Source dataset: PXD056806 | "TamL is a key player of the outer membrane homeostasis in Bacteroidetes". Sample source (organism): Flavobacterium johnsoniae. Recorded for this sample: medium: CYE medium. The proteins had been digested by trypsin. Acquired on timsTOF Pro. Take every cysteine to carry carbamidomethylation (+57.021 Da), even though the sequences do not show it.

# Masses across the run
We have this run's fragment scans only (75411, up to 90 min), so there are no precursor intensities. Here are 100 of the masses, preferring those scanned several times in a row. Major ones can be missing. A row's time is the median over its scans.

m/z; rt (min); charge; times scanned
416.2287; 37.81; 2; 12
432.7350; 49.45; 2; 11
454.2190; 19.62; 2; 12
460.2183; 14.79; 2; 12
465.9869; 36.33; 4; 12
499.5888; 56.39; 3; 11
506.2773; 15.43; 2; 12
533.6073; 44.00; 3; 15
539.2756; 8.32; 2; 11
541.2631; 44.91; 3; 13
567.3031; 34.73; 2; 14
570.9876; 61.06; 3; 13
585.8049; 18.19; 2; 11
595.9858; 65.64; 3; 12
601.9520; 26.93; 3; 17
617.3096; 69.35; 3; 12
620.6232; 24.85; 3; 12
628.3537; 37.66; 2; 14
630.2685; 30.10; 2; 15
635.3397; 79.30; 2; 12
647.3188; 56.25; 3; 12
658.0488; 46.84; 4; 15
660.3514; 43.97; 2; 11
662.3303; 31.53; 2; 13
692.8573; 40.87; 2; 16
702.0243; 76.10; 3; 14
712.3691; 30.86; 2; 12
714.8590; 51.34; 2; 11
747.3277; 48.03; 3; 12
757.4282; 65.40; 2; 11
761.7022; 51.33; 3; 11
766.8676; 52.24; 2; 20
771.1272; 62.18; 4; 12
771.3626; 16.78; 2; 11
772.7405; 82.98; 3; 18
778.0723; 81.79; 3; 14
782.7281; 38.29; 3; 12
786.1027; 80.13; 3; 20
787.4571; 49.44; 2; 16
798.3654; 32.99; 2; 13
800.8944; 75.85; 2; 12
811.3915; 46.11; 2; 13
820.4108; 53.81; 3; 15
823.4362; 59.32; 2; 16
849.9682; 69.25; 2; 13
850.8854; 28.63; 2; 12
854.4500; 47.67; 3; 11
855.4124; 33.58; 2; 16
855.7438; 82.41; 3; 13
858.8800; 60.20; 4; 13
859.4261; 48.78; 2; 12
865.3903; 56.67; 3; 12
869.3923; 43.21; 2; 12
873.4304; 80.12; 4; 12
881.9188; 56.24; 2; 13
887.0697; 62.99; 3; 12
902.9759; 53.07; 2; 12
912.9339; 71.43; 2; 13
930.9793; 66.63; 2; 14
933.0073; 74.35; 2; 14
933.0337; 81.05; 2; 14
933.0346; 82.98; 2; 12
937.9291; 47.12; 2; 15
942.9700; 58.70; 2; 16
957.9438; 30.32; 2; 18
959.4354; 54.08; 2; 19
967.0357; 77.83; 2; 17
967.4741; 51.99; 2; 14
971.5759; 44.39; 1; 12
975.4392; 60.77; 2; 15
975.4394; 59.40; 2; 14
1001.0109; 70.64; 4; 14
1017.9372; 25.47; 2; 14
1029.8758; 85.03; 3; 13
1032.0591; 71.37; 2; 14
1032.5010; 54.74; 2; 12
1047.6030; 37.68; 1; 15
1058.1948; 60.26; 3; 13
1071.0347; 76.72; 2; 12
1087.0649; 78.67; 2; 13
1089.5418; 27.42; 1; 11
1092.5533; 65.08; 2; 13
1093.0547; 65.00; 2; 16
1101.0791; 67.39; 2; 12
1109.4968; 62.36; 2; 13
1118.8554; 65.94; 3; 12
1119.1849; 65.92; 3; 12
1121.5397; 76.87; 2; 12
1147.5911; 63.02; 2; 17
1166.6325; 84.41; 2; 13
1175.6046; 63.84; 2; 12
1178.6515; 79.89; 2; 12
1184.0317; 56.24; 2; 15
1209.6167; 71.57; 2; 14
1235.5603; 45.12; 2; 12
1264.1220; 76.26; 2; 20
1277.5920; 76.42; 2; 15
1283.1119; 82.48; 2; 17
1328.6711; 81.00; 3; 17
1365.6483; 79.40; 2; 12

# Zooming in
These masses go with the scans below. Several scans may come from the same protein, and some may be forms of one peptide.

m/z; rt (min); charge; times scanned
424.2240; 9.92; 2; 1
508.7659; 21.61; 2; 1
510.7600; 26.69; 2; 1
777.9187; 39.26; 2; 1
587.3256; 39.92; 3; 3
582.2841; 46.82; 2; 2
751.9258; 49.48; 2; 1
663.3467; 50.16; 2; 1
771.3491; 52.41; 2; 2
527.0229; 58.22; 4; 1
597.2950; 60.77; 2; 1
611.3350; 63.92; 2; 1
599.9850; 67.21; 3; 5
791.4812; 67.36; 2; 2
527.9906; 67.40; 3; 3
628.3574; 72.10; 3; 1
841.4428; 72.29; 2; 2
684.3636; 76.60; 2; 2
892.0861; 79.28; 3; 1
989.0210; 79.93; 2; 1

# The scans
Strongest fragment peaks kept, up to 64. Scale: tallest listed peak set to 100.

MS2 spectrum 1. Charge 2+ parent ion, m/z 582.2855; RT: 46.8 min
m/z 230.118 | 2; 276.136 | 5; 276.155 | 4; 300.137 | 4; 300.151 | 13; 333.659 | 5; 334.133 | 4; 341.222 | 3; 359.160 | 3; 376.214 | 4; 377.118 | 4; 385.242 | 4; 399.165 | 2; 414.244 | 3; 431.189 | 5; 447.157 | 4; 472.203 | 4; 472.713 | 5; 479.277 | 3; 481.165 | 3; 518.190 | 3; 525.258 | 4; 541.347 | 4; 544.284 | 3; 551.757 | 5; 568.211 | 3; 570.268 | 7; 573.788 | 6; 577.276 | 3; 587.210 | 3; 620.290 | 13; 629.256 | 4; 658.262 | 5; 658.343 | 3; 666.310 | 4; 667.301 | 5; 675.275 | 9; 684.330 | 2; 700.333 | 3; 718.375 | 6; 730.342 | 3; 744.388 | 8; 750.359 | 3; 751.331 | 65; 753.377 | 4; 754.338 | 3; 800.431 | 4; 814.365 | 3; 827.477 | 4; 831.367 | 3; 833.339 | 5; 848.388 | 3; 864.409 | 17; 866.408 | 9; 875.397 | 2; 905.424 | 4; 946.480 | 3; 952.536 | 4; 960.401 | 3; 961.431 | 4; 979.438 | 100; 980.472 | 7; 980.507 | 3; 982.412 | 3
Ion assignments: 300.151 b3; 376.214 y4; 447.157 internal MDEA; 544.284 b5; 620.290 y6; 751.331 y7; 864.409 y8; 961.431 y9-18; 979.438 y9
Peptide: AIDLMDEAASK
Match probability: 99%

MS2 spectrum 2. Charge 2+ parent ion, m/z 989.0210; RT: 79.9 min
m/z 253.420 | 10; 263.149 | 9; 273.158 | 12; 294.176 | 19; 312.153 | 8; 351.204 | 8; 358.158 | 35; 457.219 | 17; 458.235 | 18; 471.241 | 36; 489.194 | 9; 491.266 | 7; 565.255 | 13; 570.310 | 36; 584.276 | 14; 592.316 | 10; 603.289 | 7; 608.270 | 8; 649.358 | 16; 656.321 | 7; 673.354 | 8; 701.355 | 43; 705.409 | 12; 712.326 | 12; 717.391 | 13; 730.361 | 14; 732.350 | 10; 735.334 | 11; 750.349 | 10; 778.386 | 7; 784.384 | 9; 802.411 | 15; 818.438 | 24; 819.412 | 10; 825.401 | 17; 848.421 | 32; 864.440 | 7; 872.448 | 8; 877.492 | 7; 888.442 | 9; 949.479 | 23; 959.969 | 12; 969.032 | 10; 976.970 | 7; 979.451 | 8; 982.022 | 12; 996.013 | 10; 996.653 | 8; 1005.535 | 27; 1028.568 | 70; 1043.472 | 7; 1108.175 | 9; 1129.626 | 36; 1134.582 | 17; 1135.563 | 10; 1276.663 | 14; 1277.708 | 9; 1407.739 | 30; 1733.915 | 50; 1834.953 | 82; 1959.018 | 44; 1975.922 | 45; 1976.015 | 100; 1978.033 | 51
Ion assignments: 358.158 b3; 471.241 b4; 491.266 internal IVMF; 570.310 b5; 701.355 b6; 717.391 y6; 818.438 y7; 848.421 b7; 949.479 b8; 1028.568 y9; 1129.626 y10; 1407.739 y12
Peptide: IDEIVMFTPLTVENISR
Match probability: 99%
Likely also present: QNPIEFIEAGDIGAAVGFK [z=2] - 351.204 y3; 1005.535 y11; 1134.582 y12; 1733.915 y17

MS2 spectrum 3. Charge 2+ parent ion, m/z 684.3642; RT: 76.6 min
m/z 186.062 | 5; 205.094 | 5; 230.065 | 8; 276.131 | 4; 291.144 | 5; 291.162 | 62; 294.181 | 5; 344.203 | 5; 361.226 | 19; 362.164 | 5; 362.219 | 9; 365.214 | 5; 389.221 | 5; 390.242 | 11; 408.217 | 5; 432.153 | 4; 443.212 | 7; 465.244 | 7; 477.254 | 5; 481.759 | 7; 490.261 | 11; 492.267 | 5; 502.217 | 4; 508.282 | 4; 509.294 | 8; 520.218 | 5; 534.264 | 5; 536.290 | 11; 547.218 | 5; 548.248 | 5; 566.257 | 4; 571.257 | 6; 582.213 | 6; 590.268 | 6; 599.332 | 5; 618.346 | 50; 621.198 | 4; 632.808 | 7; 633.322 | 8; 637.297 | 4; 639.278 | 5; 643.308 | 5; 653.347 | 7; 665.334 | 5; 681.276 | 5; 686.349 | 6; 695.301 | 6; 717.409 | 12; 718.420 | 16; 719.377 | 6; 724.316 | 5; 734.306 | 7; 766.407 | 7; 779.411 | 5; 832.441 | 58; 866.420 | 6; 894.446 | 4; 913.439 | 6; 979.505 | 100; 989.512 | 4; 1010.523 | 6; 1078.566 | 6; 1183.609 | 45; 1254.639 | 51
Ion assignments: 291.162 y3; 361.226 a4; 389.221 b4; 390.242 y4; 408.217 y8-17(2+); 443.212 internal DVDL; 490.261 y9(2+); 536.290 b5; 618.346 y6; 717.409 y7; 832.441 y8; 979.505 y9; 1183.609 y11; 1254.639 y12
Peptide: IAGFFDVDLVSGK
Match probability: 99%

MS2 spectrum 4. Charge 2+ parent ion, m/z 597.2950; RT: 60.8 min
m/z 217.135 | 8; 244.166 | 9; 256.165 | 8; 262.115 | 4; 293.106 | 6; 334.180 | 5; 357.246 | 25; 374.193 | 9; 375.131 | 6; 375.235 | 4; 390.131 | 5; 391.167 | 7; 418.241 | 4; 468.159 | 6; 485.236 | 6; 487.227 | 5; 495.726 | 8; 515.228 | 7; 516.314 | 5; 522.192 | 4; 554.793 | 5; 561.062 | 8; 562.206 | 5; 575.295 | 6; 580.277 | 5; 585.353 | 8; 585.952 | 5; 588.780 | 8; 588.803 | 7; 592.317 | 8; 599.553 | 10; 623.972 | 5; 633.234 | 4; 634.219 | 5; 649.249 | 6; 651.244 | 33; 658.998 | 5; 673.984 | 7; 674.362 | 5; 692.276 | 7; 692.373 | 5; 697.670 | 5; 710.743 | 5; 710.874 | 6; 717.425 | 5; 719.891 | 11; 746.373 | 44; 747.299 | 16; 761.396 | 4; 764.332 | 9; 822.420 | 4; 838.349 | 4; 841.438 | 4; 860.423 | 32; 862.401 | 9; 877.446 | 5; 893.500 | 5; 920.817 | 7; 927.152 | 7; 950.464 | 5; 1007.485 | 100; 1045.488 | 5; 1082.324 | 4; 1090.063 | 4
Ion assignments: 244.166 y2; 334.180 b3; 357.246 y3; 375.131 internal NEM; 390.131 internal EME; 495.726 y8-17(2+); 588.780 precursor-17(2+); 746.373 y6; 860.423 y7; 1007.485 y8
Peptide: SVFNEMEIPK
Match probability: 99%

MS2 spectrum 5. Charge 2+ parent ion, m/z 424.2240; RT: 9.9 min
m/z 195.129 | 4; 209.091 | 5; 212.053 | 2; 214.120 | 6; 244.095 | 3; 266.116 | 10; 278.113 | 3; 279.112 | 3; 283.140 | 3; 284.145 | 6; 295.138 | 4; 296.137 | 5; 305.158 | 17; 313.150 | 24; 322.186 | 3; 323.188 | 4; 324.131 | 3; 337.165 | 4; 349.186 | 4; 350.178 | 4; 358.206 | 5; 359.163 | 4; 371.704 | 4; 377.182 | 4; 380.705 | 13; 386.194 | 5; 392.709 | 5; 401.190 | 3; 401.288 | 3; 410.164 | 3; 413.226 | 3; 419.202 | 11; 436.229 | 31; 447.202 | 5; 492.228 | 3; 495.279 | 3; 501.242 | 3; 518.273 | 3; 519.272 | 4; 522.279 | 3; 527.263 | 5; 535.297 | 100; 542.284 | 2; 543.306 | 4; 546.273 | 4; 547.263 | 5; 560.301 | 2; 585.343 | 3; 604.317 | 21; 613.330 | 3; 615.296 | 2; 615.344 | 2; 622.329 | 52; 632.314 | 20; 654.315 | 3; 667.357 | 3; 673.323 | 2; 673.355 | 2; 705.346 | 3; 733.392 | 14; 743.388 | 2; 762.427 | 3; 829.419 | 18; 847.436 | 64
Ion assignments: 295.138 b3-18; 305.158 y2-17; 313.150 b3; 322.186 y2; 419.202 y3-17; 436.229 y3; 518.273 y4-17; 535.297 y4; 673.323 b6; 733.392 y6; 847.436 precursor
Peptide: NTPVNFR
Match probability: 95%

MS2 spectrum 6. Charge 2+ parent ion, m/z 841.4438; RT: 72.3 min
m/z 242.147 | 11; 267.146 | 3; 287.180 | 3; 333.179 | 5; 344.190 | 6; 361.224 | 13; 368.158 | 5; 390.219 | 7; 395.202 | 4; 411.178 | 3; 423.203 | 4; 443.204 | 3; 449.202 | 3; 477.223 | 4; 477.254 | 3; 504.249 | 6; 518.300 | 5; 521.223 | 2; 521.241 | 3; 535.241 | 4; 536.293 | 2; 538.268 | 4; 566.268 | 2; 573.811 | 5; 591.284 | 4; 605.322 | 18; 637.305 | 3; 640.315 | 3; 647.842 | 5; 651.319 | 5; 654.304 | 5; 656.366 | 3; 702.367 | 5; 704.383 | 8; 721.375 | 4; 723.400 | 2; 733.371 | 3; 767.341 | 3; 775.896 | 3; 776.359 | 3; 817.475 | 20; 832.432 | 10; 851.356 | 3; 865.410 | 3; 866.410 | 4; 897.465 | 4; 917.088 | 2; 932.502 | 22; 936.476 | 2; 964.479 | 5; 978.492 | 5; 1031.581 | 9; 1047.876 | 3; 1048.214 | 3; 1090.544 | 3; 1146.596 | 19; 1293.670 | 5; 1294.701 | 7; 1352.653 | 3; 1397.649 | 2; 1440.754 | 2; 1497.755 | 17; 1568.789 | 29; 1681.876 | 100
Relative to scan 3, this peptide measures about 314.16 Da heavier. Shared peaks include that scan's b5. Moved by the same mass: that scan's y3 to 605.322 (y6 here), y6 to 932.502 (y9 here), y7 to 1031.581 (y10 here), y8 to 1146.596 (y11 here), y9 to 1293.670 (y12 here).
Ion assignments: 242.147 b3; 333.179 y3; 423.203 internal AGFF; 518.300 y5; 536.293 b5; 573.811 y11(2+); 605.322 y6; 651.319 b6; 704.383 y7; 775.896 y15-18(2+); 817.475 y8; 832.432 precursor-18(2+); 865.410 b8; 932.502 y9; 978.492 b9; 1031.581 y10; 1146.596 y11; 1293.670 y12; 1440.754 y13; 1497.755 y14; 1568.789 y15; 1681.876 precursor
Peptide: IAGFFDVDLVSGKEGK
Match probability: 99%

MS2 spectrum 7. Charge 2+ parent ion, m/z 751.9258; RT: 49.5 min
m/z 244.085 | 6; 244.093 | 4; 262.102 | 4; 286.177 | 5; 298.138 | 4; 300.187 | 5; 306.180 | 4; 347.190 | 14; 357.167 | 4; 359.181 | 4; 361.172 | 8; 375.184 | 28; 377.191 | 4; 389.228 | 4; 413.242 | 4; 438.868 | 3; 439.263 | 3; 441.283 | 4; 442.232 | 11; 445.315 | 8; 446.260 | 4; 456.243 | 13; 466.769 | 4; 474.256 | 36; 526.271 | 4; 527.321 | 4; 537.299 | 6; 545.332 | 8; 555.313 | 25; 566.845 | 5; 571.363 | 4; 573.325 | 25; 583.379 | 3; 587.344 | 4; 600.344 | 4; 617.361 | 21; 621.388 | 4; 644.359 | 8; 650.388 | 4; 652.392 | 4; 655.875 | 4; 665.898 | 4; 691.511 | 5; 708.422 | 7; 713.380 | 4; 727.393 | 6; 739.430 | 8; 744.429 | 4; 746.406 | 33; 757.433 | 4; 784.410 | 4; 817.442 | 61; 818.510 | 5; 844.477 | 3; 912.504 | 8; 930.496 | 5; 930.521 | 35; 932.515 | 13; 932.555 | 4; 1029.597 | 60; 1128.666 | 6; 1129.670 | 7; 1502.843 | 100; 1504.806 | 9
Ion assignments: 244.093 b3-18; 262.102 b3; 300.187 y3-17; 347.190 a4; 375.184 b4; 413.242 internal VIAE; 445.315 y4; 446.260 a5; 456.243 b5-18; 474.256 b5; 545.332 a6; 555.313 b6-18; 573.325 b6; 600.344 y6-17; 617.361 y6; 621.388 y12(2+); 708.422 y14(2+); 739.430 b8-18; 746.406 y7; 757.433 b8; 817.442 y8; 912.504 y9-18; 930.521 y9; 1029.597 y10; 1128.666 y11; 1129.670 y11 iso1; 1502.843 precursor
Peptide: SSSIVVIAEGDKIGK
Match probability: 99%

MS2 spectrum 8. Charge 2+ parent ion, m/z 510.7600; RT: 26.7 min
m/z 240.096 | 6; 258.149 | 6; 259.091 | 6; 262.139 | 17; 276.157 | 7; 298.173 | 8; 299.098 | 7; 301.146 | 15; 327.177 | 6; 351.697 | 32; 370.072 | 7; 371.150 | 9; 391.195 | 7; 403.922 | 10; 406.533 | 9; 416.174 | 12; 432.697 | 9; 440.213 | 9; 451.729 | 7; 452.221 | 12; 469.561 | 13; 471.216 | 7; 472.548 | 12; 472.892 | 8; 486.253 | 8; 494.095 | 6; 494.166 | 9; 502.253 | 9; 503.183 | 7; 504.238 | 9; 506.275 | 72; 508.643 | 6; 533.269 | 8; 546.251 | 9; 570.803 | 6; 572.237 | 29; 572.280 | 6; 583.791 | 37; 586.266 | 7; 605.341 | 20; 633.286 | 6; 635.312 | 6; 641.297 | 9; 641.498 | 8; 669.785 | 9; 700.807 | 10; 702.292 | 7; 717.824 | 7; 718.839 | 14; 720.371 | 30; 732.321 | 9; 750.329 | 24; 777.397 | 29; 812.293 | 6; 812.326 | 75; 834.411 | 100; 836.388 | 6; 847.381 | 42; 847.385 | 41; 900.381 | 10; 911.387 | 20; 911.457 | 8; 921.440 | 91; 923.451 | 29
Ion assignments: 301.146 b4; 416.174 b5; 452.221 y9-18(2+); 502.253 precursor-17(2+); 506.275 y4; 605.341 y5; 720.371 y6; 777.397 y7; 834.411 y8; 921.440 y9
Peptide: VSGGDVMLSR
Match probability: 99%

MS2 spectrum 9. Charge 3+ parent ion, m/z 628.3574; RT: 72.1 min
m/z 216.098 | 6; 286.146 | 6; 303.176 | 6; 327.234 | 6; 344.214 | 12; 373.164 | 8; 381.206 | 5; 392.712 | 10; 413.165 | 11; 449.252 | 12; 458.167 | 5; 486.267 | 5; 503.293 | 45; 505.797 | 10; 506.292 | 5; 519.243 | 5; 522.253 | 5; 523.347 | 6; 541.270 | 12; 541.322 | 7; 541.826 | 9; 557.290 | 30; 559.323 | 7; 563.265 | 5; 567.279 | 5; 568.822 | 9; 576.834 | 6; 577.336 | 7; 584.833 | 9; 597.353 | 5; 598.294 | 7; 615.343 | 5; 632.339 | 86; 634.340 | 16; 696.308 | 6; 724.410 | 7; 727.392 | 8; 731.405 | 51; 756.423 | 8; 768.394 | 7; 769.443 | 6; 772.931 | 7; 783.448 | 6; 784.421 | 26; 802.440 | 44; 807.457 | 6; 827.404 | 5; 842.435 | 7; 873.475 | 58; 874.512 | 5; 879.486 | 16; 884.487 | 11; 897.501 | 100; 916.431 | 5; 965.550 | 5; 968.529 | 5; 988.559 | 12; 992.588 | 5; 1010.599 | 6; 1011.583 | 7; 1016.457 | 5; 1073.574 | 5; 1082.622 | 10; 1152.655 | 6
Ion assignments: 216.098 internal SQ; 286.146 y2-17; 303.176 y2; 392.712 b7(2+); 449.252 b8(2+); 486.267 y4-17; 503.293 y4; 505.797 b9(2+); 541.322 b10(2+); 541.826 b10(2+) iso1; 576.834 b11(2+); 577.336 y11-17(2+); 632.339 y5; 731.405 y6; 756.423 a7; 784.421 b7; 802.440 y7; 873.475 y8; 879.486 b8-18; 897.501 b8; 992.588 b9-18; 1010.599 b9; 1082.622 y10-17; 1152.655 b11
Peptide: VQIKDEAIIAAVELSQR
Match probability: 99%

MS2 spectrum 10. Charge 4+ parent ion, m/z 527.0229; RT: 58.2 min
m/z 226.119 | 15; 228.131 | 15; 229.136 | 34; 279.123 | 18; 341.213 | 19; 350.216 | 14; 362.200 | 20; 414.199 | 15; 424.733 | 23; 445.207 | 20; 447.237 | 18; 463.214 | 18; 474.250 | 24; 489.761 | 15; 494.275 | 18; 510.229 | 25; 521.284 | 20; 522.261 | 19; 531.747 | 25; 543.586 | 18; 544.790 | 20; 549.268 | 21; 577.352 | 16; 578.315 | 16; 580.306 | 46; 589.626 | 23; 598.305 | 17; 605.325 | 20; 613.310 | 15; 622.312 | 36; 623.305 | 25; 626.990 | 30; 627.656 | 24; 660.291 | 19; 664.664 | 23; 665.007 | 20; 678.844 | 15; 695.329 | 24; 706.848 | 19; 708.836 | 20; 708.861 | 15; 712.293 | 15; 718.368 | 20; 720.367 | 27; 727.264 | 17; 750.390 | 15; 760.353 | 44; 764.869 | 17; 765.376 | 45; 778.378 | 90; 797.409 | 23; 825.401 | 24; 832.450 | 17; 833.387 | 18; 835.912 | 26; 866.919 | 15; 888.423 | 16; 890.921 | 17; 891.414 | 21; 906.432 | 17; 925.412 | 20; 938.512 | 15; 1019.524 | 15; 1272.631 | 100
Ion assignments: 228.131 b2; 341.213 b3; 350.216 internal IVH; 362.200 y3; 414.199 internal IQGD; 445.207 y8-17(2+); 577.352 b5; 613.310 y11-18(2+); 622.312 y11(2+); 664.664 y18(3+); 750.390 b14(2+); 760.353 y7-18; 764.869 y14(2+); 778.378 y7; 888.423 y8-18; 906.432 y8; 1019.524 y9
Peptide: INIVHIGDSHIQGDLMTNK
Match probability: 99%

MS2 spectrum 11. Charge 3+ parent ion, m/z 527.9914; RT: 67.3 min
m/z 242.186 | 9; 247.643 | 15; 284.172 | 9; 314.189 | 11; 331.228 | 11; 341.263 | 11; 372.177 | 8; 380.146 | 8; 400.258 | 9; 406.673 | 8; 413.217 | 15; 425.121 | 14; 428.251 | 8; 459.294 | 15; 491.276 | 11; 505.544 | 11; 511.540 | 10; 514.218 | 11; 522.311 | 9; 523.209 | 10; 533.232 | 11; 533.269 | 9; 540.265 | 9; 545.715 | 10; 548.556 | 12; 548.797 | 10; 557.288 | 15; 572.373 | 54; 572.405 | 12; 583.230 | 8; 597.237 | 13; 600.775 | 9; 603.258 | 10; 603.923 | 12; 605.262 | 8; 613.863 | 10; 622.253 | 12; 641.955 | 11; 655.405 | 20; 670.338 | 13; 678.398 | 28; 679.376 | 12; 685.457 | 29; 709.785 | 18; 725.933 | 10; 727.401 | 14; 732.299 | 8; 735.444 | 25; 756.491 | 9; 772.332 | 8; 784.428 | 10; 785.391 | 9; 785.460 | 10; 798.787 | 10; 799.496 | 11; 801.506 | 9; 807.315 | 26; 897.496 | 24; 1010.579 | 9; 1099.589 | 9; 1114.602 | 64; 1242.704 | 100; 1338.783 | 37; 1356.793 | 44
Ion assignments: 242.186 y2-18; 331.228 y3; 400.258 y7(2+); 459.294 y4; 522.311 precursor-17(3+); 548.797 y10-18(2+); 572.373 y5; 678.398 y12(2+); 685.457 y6; 725.933 y13-18(2+); 799.496 y7; 897.496 b8; 1010.579 b9; 1114.602 y10; 1242.704 y11
Peptide: IIIKGEENLLQAIK
Match probability: 99%

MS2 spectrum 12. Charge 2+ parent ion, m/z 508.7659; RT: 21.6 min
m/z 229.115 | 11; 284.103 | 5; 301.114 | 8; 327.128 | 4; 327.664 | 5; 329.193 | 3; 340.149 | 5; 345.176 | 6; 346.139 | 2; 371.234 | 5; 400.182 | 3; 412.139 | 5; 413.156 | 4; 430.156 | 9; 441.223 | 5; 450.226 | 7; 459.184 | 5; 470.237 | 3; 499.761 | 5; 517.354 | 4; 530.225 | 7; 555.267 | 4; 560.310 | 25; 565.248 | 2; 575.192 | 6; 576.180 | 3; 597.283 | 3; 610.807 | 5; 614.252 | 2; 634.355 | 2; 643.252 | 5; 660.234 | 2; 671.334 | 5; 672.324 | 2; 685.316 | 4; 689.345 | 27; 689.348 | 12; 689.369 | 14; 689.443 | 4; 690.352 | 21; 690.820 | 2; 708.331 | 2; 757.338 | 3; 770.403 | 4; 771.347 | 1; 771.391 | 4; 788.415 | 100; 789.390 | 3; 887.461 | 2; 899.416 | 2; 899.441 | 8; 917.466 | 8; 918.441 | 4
Ion assignments: 229.115 b2; 301.114 internal EGN; 345.176 y6(2+); 371.234 y3-18; 400.182 internal VEGN; 430.156 internal EGNE; 450.226 y8-18(2+); 499.761 precursor-18(2+); 560.310 y5; 671.334 y6-18; 672.324 y6-17; 689.345 y6; 757.338 b7; 770.403 y7-18; 771.391 y7-17; 788.415 y7; 899.441 y8-18; 917.466 y8
Peptide: VEVEGNELK
Match probability: 99%

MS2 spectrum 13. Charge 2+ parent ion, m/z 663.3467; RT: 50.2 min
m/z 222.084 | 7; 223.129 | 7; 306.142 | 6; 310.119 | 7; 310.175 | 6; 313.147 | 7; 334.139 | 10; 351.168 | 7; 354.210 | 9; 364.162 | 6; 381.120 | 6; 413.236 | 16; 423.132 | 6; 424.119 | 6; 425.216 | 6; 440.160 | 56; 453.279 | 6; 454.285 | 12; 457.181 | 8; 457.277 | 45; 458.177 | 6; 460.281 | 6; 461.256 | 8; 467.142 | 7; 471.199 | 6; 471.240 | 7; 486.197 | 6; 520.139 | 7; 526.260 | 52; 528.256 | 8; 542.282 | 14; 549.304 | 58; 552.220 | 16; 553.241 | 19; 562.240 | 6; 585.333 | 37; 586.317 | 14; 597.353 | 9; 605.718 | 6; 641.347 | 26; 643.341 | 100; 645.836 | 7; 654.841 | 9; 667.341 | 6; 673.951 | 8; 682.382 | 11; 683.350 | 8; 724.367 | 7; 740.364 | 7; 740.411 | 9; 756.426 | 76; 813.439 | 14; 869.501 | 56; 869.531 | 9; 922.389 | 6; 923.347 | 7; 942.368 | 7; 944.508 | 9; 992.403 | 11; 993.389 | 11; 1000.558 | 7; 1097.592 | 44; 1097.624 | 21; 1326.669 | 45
Ion assignments: 413.236 internal LIGE; 440.160 b4-17; 457.181 b4; 457.277 y5; 549.304 y11(2+); 553.241 b5-17; 586.317 y6; 643.341 y7; 654.841 precursor-17(2+); 683.350 b6; 740.364 b7; 756.426 y8; 869.501 y9; 1000.558 y10; 1097.592 y11
Peptide: NNPMLIGEPGVGK
Match probability: 99%
Likely also present: VAVLEEVPQKVN [z=2] - 585.333 y5; 641.347 b6; 740.411 b7; 813.439 y7

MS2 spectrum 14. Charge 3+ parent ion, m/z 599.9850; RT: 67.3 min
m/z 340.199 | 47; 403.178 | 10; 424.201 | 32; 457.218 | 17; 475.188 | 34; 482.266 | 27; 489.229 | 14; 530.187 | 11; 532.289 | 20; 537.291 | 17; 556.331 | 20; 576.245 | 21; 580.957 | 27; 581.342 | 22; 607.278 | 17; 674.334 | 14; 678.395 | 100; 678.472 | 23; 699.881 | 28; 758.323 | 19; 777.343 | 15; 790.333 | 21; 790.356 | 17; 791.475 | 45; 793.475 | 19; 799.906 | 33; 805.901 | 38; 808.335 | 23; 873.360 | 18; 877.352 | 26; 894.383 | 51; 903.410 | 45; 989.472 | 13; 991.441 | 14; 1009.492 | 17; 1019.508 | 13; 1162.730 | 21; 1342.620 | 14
Ion assignments: 482.266 y4; 489.229 b5; 532.289 internal PVPTH; 581.342 y5; 678.395 y6; 791.475 y7; 877.352 b8-17; 894.383 b8; 989.472 b9-18
Peptide: TVSNSFEEILPVPTHK
Match probability: 90%

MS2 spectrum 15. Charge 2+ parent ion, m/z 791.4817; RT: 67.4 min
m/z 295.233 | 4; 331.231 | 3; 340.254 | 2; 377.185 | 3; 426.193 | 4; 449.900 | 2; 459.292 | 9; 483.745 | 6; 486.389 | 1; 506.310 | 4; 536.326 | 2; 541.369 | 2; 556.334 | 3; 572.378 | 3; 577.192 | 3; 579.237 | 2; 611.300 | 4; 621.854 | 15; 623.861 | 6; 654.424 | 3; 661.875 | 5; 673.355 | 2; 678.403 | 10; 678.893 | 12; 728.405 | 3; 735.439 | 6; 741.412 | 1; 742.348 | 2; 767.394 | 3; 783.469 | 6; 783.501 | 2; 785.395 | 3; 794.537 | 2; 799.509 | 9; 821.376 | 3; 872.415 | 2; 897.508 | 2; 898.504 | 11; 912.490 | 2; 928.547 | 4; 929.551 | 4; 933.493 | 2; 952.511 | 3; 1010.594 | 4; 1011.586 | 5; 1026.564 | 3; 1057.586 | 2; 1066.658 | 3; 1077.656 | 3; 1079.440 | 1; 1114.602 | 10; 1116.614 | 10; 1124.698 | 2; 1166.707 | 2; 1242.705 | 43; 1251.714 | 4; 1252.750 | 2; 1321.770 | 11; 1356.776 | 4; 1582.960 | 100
The same neutral mass as scan 11, at another charge and at about the same time. Recurring here: that scan's b9, y3, y4, y5, y7, y10, y11 and y12(2+).
Ion assignments: 331.231 y3; 340.254 b3; 459.292 y4; 572.378 y5; 621.854 y11(2+); 654.424 b6; 661.875 b12(2+); 678.403 y12(2+); 783.469 b7; 799.509 y7; 897.508 b8; 928.547 y8; 929.551 y8 iso1; 1010.594 b9; 1057.586 y9; 1114.602 y10; 1242.705 y11; 1251.714 b11
Peptide: IIIKGEENLLQAIK
Match probability: 99%

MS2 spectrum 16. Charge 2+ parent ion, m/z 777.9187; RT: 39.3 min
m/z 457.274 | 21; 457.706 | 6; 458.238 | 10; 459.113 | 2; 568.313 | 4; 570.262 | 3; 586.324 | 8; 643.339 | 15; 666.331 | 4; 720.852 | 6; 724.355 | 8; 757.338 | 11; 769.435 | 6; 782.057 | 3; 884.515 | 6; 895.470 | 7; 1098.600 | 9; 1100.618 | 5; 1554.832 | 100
Against scan 13, the neutral mass is about 229.14 Da heavier. The peaks in common include scan 13's y5, y6 and y7.
Ion assignments: 457.274 y5; 458.238 b4; 568.313 y6-18; 586.324 y6; 643.339 y7; 895.470 b8-17; 1554.832 precursor
Peptide: TKNNPMLIGEPGVGK
Match probability: 90%

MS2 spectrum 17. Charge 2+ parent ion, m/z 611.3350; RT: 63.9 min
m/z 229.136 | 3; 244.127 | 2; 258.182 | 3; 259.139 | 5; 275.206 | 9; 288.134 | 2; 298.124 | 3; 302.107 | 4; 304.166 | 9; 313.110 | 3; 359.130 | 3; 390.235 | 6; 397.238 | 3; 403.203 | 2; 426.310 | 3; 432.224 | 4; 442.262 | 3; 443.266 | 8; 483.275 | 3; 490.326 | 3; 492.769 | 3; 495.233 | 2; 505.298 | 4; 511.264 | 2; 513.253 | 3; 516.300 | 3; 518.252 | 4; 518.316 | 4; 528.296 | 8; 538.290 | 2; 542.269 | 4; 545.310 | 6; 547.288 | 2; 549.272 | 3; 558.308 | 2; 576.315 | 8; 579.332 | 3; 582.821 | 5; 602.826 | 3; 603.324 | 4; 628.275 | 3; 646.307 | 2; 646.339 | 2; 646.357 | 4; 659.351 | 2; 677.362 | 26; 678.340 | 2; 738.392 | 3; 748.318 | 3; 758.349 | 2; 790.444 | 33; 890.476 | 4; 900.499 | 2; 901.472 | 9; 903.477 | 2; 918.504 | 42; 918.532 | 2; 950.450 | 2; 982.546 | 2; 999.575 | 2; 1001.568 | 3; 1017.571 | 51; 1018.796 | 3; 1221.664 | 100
Ion assignments: 304.166 y2; 432.224 y3; 492.769 y8-17(2+); 602.826 precursor-17(2+); 603.324 precursor-17(2+) iso1; 790.444 b7; 900.499 b8-18; 901.472 b8-17; 918.504 b8; 1001.568 y8; 1221.664 precursor
Peptide: YGKIKEAQER
Match probability: 70%
Alternative assignments: other, probability 30%

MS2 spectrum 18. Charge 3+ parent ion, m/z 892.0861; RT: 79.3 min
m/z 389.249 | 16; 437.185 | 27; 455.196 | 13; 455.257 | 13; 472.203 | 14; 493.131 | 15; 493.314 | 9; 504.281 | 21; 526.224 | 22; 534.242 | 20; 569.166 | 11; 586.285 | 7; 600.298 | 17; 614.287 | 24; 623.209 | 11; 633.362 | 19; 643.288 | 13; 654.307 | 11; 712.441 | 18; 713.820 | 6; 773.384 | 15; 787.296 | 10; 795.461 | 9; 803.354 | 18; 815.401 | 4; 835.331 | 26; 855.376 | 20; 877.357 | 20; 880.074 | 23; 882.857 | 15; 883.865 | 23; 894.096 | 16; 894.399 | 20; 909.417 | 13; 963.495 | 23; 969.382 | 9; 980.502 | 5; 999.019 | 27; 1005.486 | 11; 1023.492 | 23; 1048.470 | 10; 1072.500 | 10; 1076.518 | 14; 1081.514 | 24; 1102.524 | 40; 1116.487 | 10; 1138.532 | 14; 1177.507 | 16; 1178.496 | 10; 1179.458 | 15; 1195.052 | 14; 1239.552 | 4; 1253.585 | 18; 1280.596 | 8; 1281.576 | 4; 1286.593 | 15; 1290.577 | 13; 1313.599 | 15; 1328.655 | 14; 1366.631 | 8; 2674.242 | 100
Ion assignments: none made
Peptide: no confident match

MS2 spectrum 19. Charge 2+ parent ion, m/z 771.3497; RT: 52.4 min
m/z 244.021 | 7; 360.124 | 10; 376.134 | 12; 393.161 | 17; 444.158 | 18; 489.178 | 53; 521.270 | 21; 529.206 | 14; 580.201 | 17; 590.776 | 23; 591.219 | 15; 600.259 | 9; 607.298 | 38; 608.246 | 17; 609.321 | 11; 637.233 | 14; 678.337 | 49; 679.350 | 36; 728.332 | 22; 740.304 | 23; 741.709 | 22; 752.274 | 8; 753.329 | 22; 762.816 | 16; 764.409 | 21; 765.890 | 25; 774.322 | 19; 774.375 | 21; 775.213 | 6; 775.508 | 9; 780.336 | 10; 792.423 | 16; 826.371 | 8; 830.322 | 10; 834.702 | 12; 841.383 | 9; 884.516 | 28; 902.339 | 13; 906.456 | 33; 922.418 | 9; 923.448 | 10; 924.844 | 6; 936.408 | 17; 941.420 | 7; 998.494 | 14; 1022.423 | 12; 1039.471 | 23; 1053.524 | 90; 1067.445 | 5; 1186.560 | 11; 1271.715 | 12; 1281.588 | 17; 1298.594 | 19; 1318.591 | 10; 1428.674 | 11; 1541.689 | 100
Ion assignments: 393.161 internal NMF; 489.178 b4; 607.298 y6; 678.337 y7; 906.456 y9; 1022.423 b9; 1053.524 y10; 1281.588 y12-17; 1298.594 y12; 1541.689 precursor
Peptide: NENMFDLASGSQTK
Match probability: 90%

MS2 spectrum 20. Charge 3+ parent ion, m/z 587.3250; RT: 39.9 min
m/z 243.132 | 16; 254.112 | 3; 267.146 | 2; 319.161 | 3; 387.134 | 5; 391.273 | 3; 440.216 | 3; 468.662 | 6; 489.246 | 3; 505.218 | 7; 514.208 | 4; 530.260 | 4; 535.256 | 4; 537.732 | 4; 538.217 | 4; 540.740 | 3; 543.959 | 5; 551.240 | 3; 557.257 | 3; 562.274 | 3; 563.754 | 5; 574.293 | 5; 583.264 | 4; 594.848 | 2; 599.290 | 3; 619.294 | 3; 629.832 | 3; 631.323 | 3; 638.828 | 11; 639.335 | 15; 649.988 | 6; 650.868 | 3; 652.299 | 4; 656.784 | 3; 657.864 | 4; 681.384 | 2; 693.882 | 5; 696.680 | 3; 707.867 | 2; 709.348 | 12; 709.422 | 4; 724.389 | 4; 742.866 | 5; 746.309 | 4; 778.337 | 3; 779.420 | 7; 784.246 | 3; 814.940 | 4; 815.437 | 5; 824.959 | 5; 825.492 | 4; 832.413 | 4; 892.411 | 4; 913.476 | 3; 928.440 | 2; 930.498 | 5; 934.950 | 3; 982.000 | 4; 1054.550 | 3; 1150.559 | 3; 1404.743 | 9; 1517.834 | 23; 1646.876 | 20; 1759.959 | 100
Ion assignments: none made
Peptide: unknown

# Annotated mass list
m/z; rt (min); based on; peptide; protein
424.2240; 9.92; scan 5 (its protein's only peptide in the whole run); NTPVNFR; Outer membrane protein beta-barrel domain-containing protein (A0A1J7CI25) (rests on one peptide)
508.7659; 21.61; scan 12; VEVEGNELK; Putative auto-transporter adhesin head GIN domain-containing protein (A5FGA3)
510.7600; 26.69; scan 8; VSGGDVMLSR; clpB
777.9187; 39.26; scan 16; TKNNPMLIGEPGVGK; clpB
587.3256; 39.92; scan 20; unknown; -
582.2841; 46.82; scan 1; AIDLMDEAASK; clpB
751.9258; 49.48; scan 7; SSSIVVIAEGDKIGK; pfkA
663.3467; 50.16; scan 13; NNPMLIGEPGVGK; clpB
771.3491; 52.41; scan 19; NENMFDLASGSQTK; Peptidoglycan-binding LysM (A5FND2)
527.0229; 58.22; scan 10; INIVHIGDSHIQGDLMTNK; Peptidoglycan-binding LysM (A5FND2)
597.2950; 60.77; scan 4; SVFNEMEIPK; GCN5-related N-acetyltransferase (A5F9R4)
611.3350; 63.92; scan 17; YGKIKEAQER (uncertain); clpB, if the peptide is right
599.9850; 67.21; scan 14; TVSNSFEEILPVPTHK; ackA
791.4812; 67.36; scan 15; IIIKGEENLLQAIK; Putative auto-transporter adhesin head GIN domain-containing protein (A5FGA3)
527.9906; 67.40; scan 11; IIIKGEENLLQAIK; Putative auto-transporter adhesin head GIN domain-containing protein (A5FGA3)
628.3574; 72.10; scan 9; VQIKDEAIIAAVELSQR; clpB
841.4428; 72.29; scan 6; IAGFFDVDLVSGKEGK; Putative auto-transporter adhesin head GIN domain-containing protein (A5FGA3)
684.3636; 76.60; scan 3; IAGFFDVDLVSGK; Putative auto-transporter adhesin head GIN domain-containing protein (A5FGA3)
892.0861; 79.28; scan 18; unknown; -
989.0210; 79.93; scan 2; IDEIVMFTPLTVENISR; clpB

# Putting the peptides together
- Scans 1, 2, 8, 9, 13 and 16: 6 peptides of Chaperone protein ClpB (clpB, A5FED1). These scans cover residues 74-83, 196-210, 361-377, 388-398 and 761-777 of its 867 residues. Scan 17 may belong here too.
- Scans 3, 6, 11, 12 and 15: 4 peptides of Putative auto-transporter adhesin head GIN domain-containing protein (Fjoh_2749, A5FGA3). These scans cover residues 46-84 of its 240 residues.
- Scans 10 and 19: 2 peptides of Peptidoglycan-binding LysM (Fjoh_0246, A5FND2). These scans cover residues 72-90 and 180-193 of its 473 residues.